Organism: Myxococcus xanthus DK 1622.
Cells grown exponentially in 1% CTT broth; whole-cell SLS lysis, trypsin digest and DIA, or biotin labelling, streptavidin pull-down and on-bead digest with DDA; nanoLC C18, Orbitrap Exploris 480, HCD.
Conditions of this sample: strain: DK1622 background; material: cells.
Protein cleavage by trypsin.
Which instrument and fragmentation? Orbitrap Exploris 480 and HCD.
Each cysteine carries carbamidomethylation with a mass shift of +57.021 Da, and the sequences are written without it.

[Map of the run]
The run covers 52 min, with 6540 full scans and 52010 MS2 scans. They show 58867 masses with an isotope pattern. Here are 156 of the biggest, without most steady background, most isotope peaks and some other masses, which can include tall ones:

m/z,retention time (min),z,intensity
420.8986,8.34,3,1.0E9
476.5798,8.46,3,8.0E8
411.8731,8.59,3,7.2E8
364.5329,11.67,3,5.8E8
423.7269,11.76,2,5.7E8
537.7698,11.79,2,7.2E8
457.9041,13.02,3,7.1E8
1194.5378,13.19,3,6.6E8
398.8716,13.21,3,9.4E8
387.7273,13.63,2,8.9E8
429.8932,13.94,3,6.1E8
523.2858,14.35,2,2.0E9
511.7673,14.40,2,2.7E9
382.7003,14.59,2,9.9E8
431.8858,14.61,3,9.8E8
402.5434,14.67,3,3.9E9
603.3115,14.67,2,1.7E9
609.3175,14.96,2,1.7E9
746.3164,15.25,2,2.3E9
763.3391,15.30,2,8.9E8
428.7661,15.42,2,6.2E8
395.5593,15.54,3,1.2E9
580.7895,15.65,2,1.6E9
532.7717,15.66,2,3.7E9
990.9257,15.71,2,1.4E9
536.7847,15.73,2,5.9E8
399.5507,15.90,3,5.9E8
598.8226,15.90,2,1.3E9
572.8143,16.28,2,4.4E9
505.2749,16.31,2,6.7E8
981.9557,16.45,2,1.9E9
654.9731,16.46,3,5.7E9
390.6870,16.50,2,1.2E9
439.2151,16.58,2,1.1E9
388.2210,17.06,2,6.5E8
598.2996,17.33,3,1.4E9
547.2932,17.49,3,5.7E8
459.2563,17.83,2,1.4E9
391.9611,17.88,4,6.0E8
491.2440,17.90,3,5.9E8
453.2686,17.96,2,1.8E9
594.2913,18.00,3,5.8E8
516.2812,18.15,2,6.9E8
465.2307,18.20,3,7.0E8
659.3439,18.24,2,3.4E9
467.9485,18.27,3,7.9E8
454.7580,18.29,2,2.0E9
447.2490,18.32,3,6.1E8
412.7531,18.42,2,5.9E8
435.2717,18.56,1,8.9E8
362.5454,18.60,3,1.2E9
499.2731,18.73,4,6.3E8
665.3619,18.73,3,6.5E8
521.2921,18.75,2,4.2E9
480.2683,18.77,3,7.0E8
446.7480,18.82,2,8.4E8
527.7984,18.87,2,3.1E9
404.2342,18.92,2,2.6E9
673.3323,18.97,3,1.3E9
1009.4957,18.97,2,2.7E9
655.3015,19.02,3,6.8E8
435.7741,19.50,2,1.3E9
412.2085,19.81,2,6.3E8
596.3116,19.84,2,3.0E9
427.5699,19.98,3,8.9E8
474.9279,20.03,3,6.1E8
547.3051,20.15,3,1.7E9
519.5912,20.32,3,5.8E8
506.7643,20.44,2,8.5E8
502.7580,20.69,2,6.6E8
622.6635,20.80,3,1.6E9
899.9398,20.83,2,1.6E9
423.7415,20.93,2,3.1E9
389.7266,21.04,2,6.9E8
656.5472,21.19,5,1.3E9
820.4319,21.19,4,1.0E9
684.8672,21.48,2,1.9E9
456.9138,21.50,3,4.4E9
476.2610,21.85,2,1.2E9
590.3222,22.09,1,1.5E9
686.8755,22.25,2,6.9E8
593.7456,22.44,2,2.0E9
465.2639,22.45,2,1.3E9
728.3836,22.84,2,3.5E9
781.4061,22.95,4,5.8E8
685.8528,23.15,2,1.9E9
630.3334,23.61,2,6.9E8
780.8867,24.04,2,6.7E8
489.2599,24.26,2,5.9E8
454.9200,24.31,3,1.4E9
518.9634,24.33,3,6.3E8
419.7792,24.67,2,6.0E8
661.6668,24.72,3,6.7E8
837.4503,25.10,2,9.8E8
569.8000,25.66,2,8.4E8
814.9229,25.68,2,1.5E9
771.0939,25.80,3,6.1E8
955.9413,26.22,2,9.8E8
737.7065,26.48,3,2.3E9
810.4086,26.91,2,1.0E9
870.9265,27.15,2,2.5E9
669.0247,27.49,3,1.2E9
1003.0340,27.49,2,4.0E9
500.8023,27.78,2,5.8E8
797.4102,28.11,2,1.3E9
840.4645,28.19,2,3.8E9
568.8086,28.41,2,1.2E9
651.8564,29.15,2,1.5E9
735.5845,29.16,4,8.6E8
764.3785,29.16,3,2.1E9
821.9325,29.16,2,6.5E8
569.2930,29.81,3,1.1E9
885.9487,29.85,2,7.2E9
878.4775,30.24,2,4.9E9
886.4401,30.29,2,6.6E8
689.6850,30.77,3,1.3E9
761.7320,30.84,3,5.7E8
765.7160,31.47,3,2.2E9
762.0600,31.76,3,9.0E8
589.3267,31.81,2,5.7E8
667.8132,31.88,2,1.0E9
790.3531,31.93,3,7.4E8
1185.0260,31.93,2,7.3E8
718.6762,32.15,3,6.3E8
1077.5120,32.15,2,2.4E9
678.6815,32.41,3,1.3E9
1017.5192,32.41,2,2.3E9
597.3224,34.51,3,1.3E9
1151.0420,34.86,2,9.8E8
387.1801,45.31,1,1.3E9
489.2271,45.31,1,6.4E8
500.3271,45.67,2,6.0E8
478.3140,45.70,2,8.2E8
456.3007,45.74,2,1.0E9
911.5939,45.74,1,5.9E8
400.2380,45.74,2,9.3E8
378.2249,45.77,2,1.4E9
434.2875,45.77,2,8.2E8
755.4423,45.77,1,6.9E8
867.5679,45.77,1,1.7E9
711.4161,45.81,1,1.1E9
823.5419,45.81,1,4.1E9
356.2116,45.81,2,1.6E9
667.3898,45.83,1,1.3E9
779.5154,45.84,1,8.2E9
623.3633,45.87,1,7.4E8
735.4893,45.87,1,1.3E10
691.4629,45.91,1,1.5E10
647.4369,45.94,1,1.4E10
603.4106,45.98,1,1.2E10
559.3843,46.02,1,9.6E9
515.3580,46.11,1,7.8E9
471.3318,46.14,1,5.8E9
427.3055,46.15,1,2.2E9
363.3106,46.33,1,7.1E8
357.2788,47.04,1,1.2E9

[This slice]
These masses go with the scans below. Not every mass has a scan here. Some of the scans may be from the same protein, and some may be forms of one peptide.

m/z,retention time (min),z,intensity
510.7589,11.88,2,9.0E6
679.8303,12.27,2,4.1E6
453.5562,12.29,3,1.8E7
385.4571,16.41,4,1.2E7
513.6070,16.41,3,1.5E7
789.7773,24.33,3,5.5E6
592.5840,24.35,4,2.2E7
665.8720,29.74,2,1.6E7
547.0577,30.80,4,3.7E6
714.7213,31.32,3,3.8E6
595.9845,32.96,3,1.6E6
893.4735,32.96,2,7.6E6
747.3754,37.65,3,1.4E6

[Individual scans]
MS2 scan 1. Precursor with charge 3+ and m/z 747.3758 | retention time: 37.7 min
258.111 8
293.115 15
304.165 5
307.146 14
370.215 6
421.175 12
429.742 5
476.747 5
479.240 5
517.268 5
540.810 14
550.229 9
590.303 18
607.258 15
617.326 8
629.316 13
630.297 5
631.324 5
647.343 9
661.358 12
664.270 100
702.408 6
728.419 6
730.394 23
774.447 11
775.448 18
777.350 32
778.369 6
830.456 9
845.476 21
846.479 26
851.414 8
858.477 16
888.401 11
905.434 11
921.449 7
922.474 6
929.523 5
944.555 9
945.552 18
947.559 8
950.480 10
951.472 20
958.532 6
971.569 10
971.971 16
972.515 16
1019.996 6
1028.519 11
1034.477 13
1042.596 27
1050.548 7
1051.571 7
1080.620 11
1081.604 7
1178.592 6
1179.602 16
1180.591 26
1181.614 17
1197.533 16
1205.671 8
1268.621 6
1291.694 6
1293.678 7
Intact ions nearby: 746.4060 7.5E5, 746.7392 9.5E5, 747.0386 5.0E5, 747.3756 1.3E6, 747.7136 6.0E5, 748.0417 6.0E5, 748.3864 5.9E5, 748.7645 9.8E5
Leading candidate: VLFEQLQLAYEQLGGGGECK isolated at M+1
Reliability: firm, 99%
From: Non-ribosomal peptide synthase (MXAN_4598, Q1D3K7)
Identified fragments: 664.270 (y7) | 777.350 (y8) | 1042.596 (b9) | 1197.533 (y11) | 858.477 (b7) | 607.258 (y6) | 307.146 (y2) | 1034.477 (y10) | 421.175 (internal YEQ) | 888.401 (y9-NH3) | 905.434 (y9) | 971.569 (b8) | 550.229 (y5) | 617.326 (b5) | 1205.671 (b10)

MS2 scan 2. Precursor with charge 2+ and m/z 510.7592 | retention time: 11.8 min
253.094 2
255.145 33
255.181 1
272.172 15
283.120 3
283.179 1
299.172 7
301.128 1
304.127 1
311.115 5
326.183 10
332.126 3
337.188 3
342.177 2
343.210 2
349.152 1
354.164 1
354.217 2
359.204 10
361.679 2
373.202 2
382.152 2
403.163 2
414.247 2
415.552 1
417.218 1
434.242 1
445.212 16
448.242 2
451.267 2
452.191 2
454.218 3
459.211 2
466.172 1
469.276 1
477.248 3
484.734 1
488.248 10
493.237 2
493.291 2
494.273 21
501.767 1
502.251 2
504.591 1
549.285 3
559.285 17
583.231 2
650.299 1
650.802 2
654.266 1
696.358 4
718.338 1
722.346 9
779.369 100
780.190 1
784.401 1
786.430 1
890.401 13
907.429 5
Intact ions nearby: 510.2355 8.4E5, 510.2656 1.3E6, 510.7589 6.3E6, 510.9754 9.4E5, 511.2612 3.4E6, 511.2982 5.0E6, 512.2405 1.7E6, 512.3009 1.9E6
Leading candidate: LQGYAESPR
Reliability: firm, 99%
From: Non-ribosomal peptide synthase (MXAN_4598, Q1D3K7)
Identified fragments: 779.369 (y7) | 255.145 (y2-NH3) | 559.285 (y5) | 445.212 (b4-NH3) | 272.172 (y2) | 890.401 (y8-NH3) | 359.204 (y3) | 488.248 (y4) | 722.346 (y6) | 299.172 (b3) | 907.429 (y8) | 454.218 (y8(2+)) | 502.251 (precursor-NH3(2+)) | 342.177 (y3-NH3) | 361.679 (y6(2+)) | 349.152 (internal QGY)

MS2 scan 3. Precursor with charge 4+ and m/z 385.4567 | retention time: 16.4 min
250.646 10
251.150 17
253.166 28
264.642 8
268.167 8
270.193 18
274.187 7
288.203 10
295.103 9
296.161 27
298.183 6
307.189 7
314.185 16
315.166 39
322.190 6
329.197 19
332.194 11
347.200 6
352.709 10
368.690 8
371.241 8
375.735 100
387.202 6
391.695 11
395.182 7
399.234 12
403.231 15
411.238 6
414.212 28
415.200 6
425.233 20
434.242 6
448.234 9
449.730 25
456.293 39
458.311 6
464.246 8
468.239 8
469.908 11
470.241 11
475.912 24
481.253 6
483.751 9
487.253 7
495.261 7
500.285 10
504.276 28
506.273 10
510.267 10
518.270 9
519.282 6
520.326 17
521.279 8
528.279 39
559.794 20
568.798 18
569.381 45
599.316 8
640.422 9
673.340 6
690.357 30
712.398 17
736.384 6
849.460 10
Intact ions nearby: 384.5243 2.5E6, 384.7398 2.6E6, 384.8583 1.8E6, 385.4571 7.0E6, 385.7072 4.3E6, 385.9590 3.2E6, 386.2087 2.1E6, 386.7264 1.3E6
Leading candidate: LREELAHWTAQGK
Reliability: firm, 99%
From: Non-ribosomal peptide synthase (MXAN_4598, Q1D3K7)
Identified fragments: 315.166 (y3-NH3) | 528.279 (b4) | 690.357 (y6) | 253.166 (b2-NH3) | 504.276 (y5) | 414.212 (y7(2+)) | 449.730 (y8(2+)) | 475.912 (y12(3+)) | 425.233 (b7(2+)) | 559.794 (b9-H2O(2+)) | 568.798 (b9(2+)) | 270.193 (b2) | 712.398 (b6) | 314.185 (y3-H2O) | 403.231 (y4) | 399.234 (b3) | 332.194 (y3) | 510.267 (b4-H2O) | 500.285 (a4) | 849.460 (b7) | 506.273 (y9(2+)) | 518.270 (b8(2+)) | 371.241 (a3) | 264.642 (b4(2+)) | 395.182 (internal AHW) | 487.253 (y5-NH3) | 673.340 (y6-NH3) | 322.190 (internal LAH)

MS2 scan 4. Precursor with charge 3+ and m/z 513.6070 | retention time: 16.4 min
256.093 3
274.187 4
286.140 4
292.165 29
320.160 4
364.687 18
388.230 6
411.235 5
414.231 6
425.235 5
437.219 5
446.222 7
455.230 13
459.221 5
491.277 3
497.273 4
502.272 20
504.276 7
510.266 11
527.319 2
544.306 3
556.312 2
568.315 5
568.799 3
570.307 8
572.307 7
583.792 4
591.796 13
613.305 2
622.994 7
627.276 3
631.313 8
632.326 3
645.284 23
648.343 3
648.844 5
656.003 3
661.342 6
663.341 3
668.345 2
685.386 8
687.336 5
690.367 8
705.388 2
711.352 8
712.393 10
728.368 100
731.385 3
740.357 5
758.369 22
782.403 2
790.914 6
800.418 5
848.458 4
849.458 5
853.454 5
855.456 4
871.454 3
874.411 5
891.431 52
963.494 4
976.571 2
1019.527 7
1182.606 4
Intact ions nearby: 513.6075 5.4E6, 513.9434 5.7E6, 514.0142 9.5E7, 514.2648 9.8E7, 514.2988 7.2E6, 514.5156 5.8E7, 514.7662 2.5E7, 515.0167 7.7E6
The same neutral mass as scan 3, at another charge and at about the same time. Recurring here: scan 3's b6, b7, b7(2+), b9(2+), y5 and y6.
Leading candidate: LREELAHWTAQGK
Reliability: good, 90%
From: Non-ribosomal peptide synthase (MXAN_4598, Q1D3K7)
Identified fragments: 510.266 (b4-H2O) | 712.393 (b6) | 690.367 (y6) | 504.276 (y5) | 849.458 (b7) | 425.235 (b7(2+)) | 497.273 (y9-H2O(2+)) | 568.799 (b9(2+)) | 668.345 (b11(2+))
Likely interfering peptide: ADSAKGDIIYKYPENNVR (4+, m/z 514.01): 274.187 (y2) | 388.230 (y3) | 502.272 (y4) | 631.313 (y5) | 645.284 (b7) | 728.368 (y6) | 758.369 (b8) | 871.454 (b9) | 891.431 (y7) | 1019.527 (y8)

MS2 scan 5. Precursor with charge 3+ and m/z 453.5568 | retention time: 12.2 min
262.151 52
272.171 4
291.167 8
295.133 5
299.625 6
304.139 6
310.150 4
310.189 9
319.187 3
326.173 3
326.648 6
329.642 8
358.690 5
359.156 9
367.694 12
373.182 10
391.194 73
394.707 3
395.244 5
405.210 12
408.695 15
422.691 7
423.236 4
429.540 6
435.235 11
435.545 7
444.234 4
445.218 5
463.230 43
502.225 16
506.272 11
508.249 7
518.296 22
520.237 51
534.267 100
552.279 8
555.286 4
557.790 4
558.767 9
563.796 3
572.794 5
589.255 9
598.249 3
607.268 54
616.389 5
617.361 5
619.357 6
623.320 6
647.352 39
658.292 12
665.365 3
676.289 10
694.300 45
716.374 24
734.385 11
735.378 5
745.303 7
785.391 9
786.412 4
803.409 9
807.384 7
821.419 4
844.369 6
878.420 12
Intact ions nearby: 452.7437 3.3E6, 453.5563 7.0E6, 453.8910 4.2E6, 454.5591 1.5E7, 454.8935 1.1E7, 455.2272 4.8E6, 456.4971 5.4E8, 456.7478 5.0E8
Leading candidate: ELTHALSSEESR
Reliability: firm, 99%
From: Non-ribosomal peptide synthase (MXAN_4598, Q1D3K7)
Identified fragments: 534.267 (b5-H2O) | 391.194 (y3) | 607.268 (y5) | 262.151 (y2) | 520.237 (y4) | 694.300 (y6) | 463.230 (b4-H2O) | 647.352 (b6-H2O) | 502.225 (y4-H2O) | 878.420 (y8) | 367.694 (b7-H2O(2+)) | 734.385 (b7-H2O) | 676.289 (y6-H2O) | 373.182 (y3-H2O) | 589.255 (y5-H2O) | 558.767 (y10(2+)) | 552.279 (b5) | 807.384 (y7) | 508.249 (y9(2+)) | 304.139 (y5(2+)) | 295.133 (y5-H2O(2+)) | 310.150 (internal THA) | 423.236 (internal LTHA) | 821.419 (b8-H2O) | 326.173 (b3-H2O) | 665.365 (b6)

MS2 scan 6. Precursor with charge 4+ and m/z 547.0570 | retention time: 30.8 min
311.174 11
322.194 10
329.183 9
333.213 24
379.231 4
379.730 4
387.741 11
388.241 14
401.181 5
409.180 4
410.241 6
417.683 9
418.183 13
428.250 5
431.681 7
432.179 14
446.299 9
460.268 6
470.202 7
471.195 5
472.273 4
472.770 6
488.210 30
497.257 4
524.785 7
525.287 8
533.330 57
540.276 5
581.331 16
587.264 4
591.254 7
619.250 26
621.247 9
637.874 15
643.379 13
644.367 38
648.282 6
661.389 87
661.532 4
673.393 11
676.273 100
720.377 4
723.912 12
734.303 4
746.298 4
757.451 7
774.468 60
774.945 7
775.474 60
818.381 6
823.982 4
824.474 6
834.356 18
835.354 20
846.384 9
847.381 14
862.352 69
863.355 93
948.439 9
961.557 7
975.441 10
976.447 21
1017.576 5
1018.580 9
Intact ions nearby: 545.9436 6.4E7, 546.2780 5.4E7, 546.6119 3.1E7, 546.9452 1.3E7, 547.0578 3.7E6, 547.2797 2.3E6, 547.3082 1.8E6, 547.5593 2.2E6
Leading candidate: LDGGPVVTTALLELGPHRPSR
Reliability: good, 90%
From: Non-ribosomal peptide synthase (MXAN_4598, Q1D3K7)
Identified fragments: 581.331 (y10(2+)) | 637.874 (y11(2+)) | 723.912 (y13(2+)) | 673.393 (y12(2+)) | 525.287 (y9(2+) 13C) | 524.785 (y9(2+)) | 460.268 (y8(2+)) | 823.982 (y15(2+))
Likely interfering peptide: RDESMGWLQSIVSK (3+, m/z 545.94): 333.213 (y3) | 401.181 (b3) | 446.299 (y4) | 488.210 (b4) | 533.330 (y5) | 619.250 (b5) | 661.389 (y6) | 676.273 (b6) | 862.352 (b7) | 975.441 (b8) | 1017.576 (y9)

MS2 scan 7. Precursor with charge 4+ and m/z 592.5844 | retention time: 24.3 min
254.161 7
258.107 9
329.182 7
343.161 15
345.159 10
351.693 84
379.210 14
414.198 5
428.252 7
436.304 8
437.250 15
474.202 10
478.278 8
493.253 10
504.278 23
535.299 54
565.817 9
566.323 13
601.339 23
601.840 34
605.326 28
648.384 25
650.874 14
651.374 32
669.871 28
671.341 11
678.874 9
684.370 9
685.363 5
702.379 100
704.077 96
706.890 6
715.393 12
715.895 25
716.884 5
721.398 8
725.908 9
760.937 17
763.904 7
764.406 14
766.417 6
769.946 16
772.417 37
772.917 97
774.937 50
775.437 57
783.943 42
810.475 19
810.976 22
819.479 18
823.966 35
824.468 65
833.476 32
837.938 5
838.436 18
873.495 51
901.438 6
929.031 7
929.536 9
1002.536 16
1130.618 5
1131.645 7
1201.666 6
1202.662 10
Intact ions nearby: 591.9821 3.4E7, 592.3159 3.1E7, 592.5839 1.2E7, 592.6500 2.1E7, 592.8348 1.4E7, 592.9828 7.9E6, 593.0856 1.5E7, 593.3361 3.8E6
Leading candidate: EQPRPLPVERPGPLVPTSLER
Reliability: firm, 99%
From: Non-ribosomal peptide synthase (MXAN_4598, Q1D3K7)
Identified fragments: 702.379 (y6) | 704.077 (y19(3+)) | 351.693 (y6(2+)) | 824.468 (b15-H2O(2+)) | 775.437 (y14(2+)) | 873.495 (b16-NH3(2+)) | 774.937 (b14-H2O(2+)) | 783.943 (b14(2+)) | 823.966 (y15(2+)) | 601.840 (b10(2+)) | 833.476 (b15(2+)) | 669.871 (b12-H2O(2+)) | 605.326 (y5) | 504.278 (y4) | 1202.662 (b10) | 493.253 (b4-H2O) | 258.107 (b2) | 725.908 (y13(2+)) | 684.370 (y6-H2O) | 929.536 (y17(2+) 13C) | 678.874 (b12(2+)) | 721.398 (b6) | 254.161 (internal PR) | 929.031 (y17(2+))
Likely interfering peptide: VMNEVAKEPQLGVFGR (3+, m/z 591.98): 345.159 (b3) | 379.210 (y3) | 474.202 (b4) | 478.278 (y4) | 535.299 (y5) | 648.384 (y6) | 1002.536 (y9) | 1201.666 (y11)

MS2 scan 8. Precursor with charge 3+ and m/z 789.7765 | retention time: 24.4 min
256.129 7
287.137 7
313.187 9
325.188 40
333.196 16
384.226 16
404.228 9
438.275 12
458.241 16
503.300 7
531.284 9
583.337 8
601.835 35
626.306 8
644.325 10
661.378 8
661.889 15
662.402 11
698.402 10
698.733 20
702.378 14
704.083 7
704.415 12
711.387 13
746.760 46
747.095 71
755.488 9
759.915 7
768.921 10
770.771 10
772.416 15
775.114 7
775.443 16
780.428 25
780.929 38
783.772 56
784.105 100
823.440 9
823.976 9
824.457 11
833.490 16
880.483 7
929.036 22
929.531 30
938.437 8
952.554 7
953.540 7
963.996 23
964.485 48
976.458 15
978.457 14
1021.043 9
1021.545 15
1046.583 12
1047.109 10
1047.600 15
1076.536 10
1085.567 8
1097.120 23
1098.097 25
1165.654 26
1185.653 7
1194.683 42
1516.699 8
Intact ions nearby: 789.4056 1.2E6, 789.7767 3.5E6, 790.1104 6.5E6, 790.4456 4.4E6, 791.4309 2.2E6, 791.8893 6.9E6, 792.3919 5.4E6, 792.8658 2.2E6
Same neutral mass as scan 7, at another charge and at about the same time. Recurring here: scan 7's b10(2+), b15(2+), y6, y14(2+), y15(2+), y17(2+) and y19(3+).
Leading candidate: EQPRPLPVERPGPLVPTSLER
Reliability: good, 90%
From: Non-ribosomal peptide synthase (MXAN_4598, Q1D3K7)
Identified fragments: 784.105 (precursor-NH3(3+)) | 783.772 (precursor-H2O(3+)) | 601.835 (b10(2+)) | 929.531 (y17(2+) 13C) | 1165.654 (y11) | 1097.120 (b20(2+)) | 929.036 (y17(2+)) | 833.490 (b15(2+)) | 775.443 (y14(2+)) | 702.378 (y6) | 1046.583 (b9) | 704.415 (y19(3+) 13C) | 824.457 (b15-H2O(2+)) | 1047.109 (y19-NH3(2+)) | 823.976 (y15(2+)) | 661.378 (y12(2+)) | 583.337 (y11(2+)) | 704.083 (y19(3+)) | 287.137 (y2-NH3) | 1185.653 (b10-NH3)

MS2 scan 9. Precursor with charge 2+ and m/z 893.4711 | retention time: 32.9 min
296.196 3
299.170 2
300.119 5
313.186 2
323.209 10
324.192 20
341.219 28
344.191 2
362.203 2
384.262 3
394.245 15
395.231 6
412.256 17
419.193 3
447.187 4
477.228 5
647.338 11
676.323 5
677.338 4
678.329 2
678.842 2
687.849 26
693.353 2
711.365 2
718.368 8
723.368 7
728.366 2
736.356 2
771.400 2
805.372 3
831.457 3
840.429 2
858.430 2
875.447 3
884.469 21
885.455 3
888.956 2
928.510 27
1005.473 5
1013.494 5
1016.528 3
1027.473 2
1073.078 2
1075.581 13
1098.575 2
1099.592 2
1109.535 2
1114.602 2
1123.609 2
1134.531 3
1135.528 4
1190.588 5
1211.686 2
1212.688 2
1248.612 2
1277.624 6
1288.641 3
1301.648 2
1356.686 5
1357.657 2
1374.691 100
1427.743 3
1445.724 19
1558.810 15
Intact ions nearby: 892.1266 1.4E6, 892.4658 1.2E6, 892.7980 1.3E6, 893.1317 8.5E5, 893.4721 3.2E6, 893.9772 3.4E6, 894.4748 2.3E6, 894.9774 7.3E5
Leading candidate: QVLAPSDFPLAGLDQSK
Reliability: firm, 99%
From: Non-ribosomal peptide synthase (MXAN_4598, Q1D3K7)
Identified fragments: 1374.691 (y13) | 341.219 (b3) | 928.510 (y9) | 687.849 (y13(2+)) | 884.469 (precursor-H2O(2+)) | 324.192 (b3-NH3) | 1445.724 (y14) | 412.256 (b4) | 1558.810 (y15) | 394.245 (b4-H2O) | 1075.581 (y10) | 647.338 (y6) | 323.209 (b3-H2O) | 718.368 (y7) | 723.368 (y14(2+)) | 1277.624 (y12) | 395.231 (b4-NH3) | 300.119 (internal PSD) | 477.228 (y4) | 1356.686 (y13-H2O) | 447.187 (internal PSDF) | 831.457 (y8) | 384.262 (a4) | 1357.657 (y13-NH3) | 362.203 (y3) | 858.430 (b8) | 678.842 (y13-H2O(2+)) | 771.400 (y15-NH3(2+)) | 344.191 (y3-H2O) | 711.365 (b7) | 693.353 (b7-H2O) | 840.429 (b8-H2O)
Likely interfering peptide: KLIELVEESGISELEISEGEESVR (3+, m/z 892.13): 676.323 (y6) | 805.372 (y7) | 1134.531 (y10) | 1211.686 (b11)

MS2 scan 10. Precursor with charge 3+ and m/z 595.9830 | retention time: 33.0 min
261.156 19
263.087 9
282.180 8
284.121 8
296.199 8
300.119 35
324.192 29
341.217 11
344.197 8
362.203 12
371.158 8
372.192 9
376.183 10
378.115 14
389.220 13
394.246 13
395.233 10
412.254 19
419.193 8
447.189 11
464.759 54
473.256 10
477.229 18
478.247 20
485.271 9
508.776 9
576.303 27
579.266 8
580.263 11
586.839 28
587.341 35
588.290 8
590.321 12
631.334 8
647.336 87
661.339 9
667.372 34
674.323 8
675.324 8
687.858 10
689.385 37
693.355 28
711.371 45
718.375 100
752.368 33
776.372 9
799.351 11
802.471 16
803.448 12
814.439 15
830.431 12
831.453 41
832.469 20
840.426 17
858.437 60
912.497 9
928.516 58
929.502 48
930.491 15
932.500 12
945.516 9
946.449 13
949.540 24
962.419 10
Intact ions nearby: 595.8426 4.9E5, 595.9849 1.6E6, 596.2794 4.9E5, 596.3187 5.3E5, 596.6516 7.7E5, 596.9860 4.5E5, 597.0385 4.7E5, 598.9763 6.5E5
The same neutral mass as scan 9, in a different charge state and at about the same time. Shared peaks include scan 9's b8, y3, y4, y6, y7, y8, y9 and y13(2+).
Leading candidate: QVLAPSDFPLAGLDQSK
Reliability: firm, 99%
From: Non-ribosomal peptide synthase (MXAN_4598, Q1D3K7)
Identified fragments: 718.375 (y7) | 647.336 (y6) | 858.437 (b8) | 928.516 (y9) | 464.759 (y9(2+)) | 711.371 (b7) | 831.453 (y8) | 300.119 (internal PSD) | 324.192 (b3-NH3) | 693.355 (b7-H2O) | 412.254 (b4) | 477.229 (y4) | 840.426 (b8-H2O) | 814.439 (y8-NH3) | 394.246 (b4-H2O) | 362.203 (y3) | 590.321 (y5) | 447.189 (internal PSDF) | 341.217 (b3) | 687.858 (y13(2+)) | 395.233 (b4-NH3) | 282.180 (internal LAP) | 344.197 (y3-H2O) | 371.158 (internal APSD)

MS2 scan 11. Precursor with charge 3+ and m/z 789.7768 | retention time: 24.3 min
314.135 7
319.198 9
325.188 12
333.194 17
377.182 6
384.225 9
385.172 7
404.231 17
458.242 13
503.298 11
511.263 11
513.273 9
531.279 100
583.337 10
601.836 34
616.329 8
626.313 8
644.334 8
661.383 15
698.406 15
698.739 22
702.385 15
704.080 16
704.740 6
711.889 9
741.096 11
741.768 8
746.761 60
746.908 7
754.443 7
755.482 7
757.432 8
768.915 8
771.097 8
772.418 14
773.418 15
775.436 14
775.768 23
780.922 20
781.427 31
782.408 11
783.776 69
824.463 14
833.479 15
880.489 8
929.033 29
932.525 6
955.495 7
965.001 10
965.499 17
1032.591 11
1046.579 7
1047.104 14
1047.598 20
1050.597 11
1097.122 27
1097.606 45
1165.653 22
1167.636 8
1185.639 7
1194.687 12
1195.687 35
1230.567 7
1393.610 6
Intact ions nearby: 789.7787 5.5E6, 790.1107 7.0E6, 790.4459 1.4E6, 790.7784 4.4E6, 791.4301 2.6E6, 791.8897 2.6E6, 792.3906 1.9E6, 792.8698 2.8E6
Same neutral mass as scan 7, in a different charge state and at about the same time. The peaks in common include scan 7's b10(2+), b15(2+), y6, y14(2+), y17(2+) and y19(3+).
Leading candidate: EQPRPLPVERPGPLVPTSLER
Reliability: good, 90%
From: Non-ribosomal peptide synthase (MXAN_4598, Q1D3K7)
Identified fragments: 783.776 (precursor-H2O(3+)) | 746.761 (y20(3+)) | 601.836 (b10(2+)) | 929.033 (y17(2+)) | 1097.122 (b20(2+)) | 1165.653 (y11) | 1047.598 (y19-NH3(2+) 13C) | 704.080 (y19(3+)) | 661.383 (y12(2+)) | 702.385 (y6) | 833.479 (b15(2+)) | 824.463 (b15-H2O(2+)) | 775.436 (y14(2+)) | 1047.104 (y19-NH3(2+)) | 1032.591 (b19(2+)) | 1050.597 (y10-H2O) | 511.263 (b4) | 583.337 (y11(2+)) | 1185.639 (b10-NH3) | 1046.579 (b9) | 932.525 (b17(2+))

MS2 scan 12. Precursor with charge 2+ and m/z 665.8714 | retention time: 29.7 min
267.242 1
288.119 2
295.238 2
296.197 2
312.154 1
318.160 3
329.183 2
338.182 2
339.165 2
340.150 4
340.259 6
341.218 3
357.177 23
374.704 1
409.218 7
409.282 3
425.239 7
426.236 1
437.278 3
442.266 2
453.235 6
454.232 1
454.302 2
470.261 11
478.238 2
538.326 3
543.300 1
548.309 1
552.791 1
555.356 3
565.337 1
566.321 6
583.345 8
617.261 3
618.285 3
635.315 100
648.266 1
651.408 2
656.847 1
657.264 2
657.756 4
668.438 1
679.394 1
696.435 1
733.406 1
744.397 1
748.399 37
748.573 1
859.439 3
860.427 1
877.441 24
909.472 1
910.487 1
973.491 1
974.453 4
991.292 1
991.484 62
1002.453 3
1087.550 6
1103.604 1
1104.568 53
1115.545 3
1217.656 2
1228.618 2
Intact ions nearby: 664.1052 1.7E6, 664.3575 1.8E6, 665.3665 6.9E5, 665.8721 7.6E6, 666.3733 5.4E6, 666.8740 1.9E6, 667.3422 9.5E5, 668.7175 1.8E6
Leading candidate: LLLNELPEAYR
Reliability: firm, 99%
From: Non-ribosomal peptide synthase (MXAN_4598, Q1D3K7)
Identified fragments: 635.315 (y5) | 991.484 (y8) | 1104.568 (y9) | 748.399 (y6) | 877.441 (y7) | 357.177 (internal LNE) | 470.261 (internal LLNE) | 583.345 (b5) | 409.218 (y3) | 566.321 (b5-NH3) | 340.259 (b3) | 1087.550 (y9-NH3) | 974.453 (y8-NH3) | 341.218 (internal LLN) | 437.278 (b4-NH3) | 618.285 (y5-NH3) | 318.160 (y5(2+)) | 859.439 (y7-H2O) | 338.182 (y2) | 339.165 (internal LNE-H2O) | 454.302 (b4) | 1217.656 (y10) | 552.791 (y9(2+)) | 374.704 (y6(2+)) | 696.435 (b6) | 454.232 (internal NELP) | 565.337 (b5-H2O) | 668.438 (a6)

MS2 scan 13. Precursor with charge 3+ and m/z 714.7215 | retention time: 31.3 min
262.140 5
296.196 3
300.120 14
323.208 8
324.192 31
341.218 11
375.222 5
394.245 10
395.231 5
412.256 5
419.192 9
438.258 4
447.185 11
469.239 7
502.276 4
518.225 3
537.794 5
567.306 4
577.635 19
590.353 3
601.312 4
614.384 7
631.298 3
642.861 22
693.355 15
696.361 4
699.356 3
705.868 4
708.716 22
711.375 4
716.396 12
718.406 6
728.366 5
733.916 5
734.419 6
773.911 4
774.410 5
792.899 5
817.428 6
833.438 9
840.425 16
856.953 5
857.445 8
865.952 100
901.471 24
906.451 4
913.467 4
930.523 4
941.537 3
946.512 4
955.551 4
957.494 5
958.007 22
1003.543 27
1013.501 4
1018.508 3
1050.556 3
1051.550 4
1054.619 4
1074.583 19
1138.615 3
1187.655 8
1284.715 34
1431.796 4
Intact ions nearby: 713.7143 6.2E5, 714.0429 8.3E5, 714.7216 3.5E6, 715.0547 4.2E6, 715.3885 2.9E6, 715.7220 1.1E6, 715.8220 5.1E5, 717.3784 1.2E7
Compared with scan 9, the neutral mass is about 356.22 Da heavier. Recurring here: scan 9's b3, b4 and b7. Shifted by that mass: scan 9's y3 to 718.406 (y6 here), y4 to 833.438 (y7 here), y6 to 1003.543 (y9 here), y7 to 1074.583 (y10 here), y8 to 1187.655 (y11 here).
Leading candidate: QVLAPSDFPLAGLDQSKLDK
Reliability: firm, 99%
From: Non-ribosomal peptide synthase (MXAN_4598, Q1D3K7)
Identified fragments: 865.952 (y16(2+)) | 1284.715 (y12) | 324.192 (b3-NH3) | 1003.543 (y9) | 901.471 (y17(2+)) | 958.007 (y18(2+)) | 708.716 (precursor-H2O(3+)) | 642.861 (y12(2+)) | 1074.583 (y10) | 840.425 (b8-H2O) | 693.355 (b7-H2O) | 300.120 (internal PSD) | 716.396 (y13(2+)) | 447.185 (internal PSDF) | 341.218 (b3) | 394.245 (b4-H2O) | 833.438 (y7) | 1187.655 (y11) | 857.445 (y16-NH3(2+)) | 323.208 (b3-H2O) | 718.406 (y6) | 817.428 (y15(2+)) | 774.410 (y14(2+) 13C) | 412.256 (b4) | 262.140 (y2) | 395.231 (b4-NH3) | 856.953 (y16-H2O(2+)) | 537.794 (y10(2+)) | 375.222 (y3) | 1431.796 (y13) | 711.375 (b7) | 773.911 (y14(2+)) | 946.512 (y8) | 1051.550 (b10-NH3) | 502.276 (y9(2+)) | 590.353 (y5) | 1050.556 (b10-H2O)

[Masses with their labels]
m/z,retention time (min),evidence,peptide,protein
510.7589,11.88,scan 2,LQGYAESPR,Non-ribosomal peptide synthase (Q1D3K7)
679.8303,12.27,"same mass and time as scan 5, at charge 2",ELTHALSSEESR,Non-ribosomal peptide synthase (Q1D3K7)
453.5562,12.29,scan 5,ELTHALSSEESR,Non-ribosomal peptide synthase (Q1D3K7)
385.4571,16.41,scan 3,LREELAHWTAQGK,Non-ribosomal peptide synthase (Q1D3K7)
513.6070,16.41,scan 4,LREELAHWTAQGK,Non-ribosomal peptide synthase (Q1D3K7)
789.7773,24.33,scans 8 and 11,EQPRPLPVERPGPLVPTSLER,Non-ribosomal peptide synthase (Q1D3K7)
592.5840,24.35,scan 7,EQPRPLPVERPGPLVPTSLER,Non-ribosomal peptide synthase (Q1D3K7)
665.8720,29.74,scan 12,LLLNELPEAYR,Non-ribosomal peptide synthase (Q1D3K7)
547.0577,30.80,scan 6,LDGGPVVTTALLELGPHRPSR,Non-ribosomal peptide synthase (Q1D3K7)
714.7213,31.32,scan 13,QVLAPSDFPLAGLDQSKLDK,Non-ribosomal peptide synthase (Q1D3K7)
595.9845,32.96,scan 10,QVLAPSDFPLAGLDQSK,Non-ribosomal peptide synthase (Q1D3K7)
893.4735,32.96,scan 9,QVLAPSDFPLAGLDQSK,Non-ribosomal peptide synthase (Q1D3K7)
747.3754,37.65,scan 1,VLFEQLQLAYEQLGGGGECK isolated at M+1,Non-ribosomal peptide synthase (Q1D3K7)

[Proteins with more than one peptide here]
- Scans 1, 2, 3, 4, 5, 6, 7, 8, 9, 10, 11, 12 and 13: 9 peptides of Non-ribosomal peptide synthase (MXAN_4598, Q1D3K7). These scans cover residues 1161-1181, 1198-1217, 1232-1297 and 1489-1508 of its 1515 residues.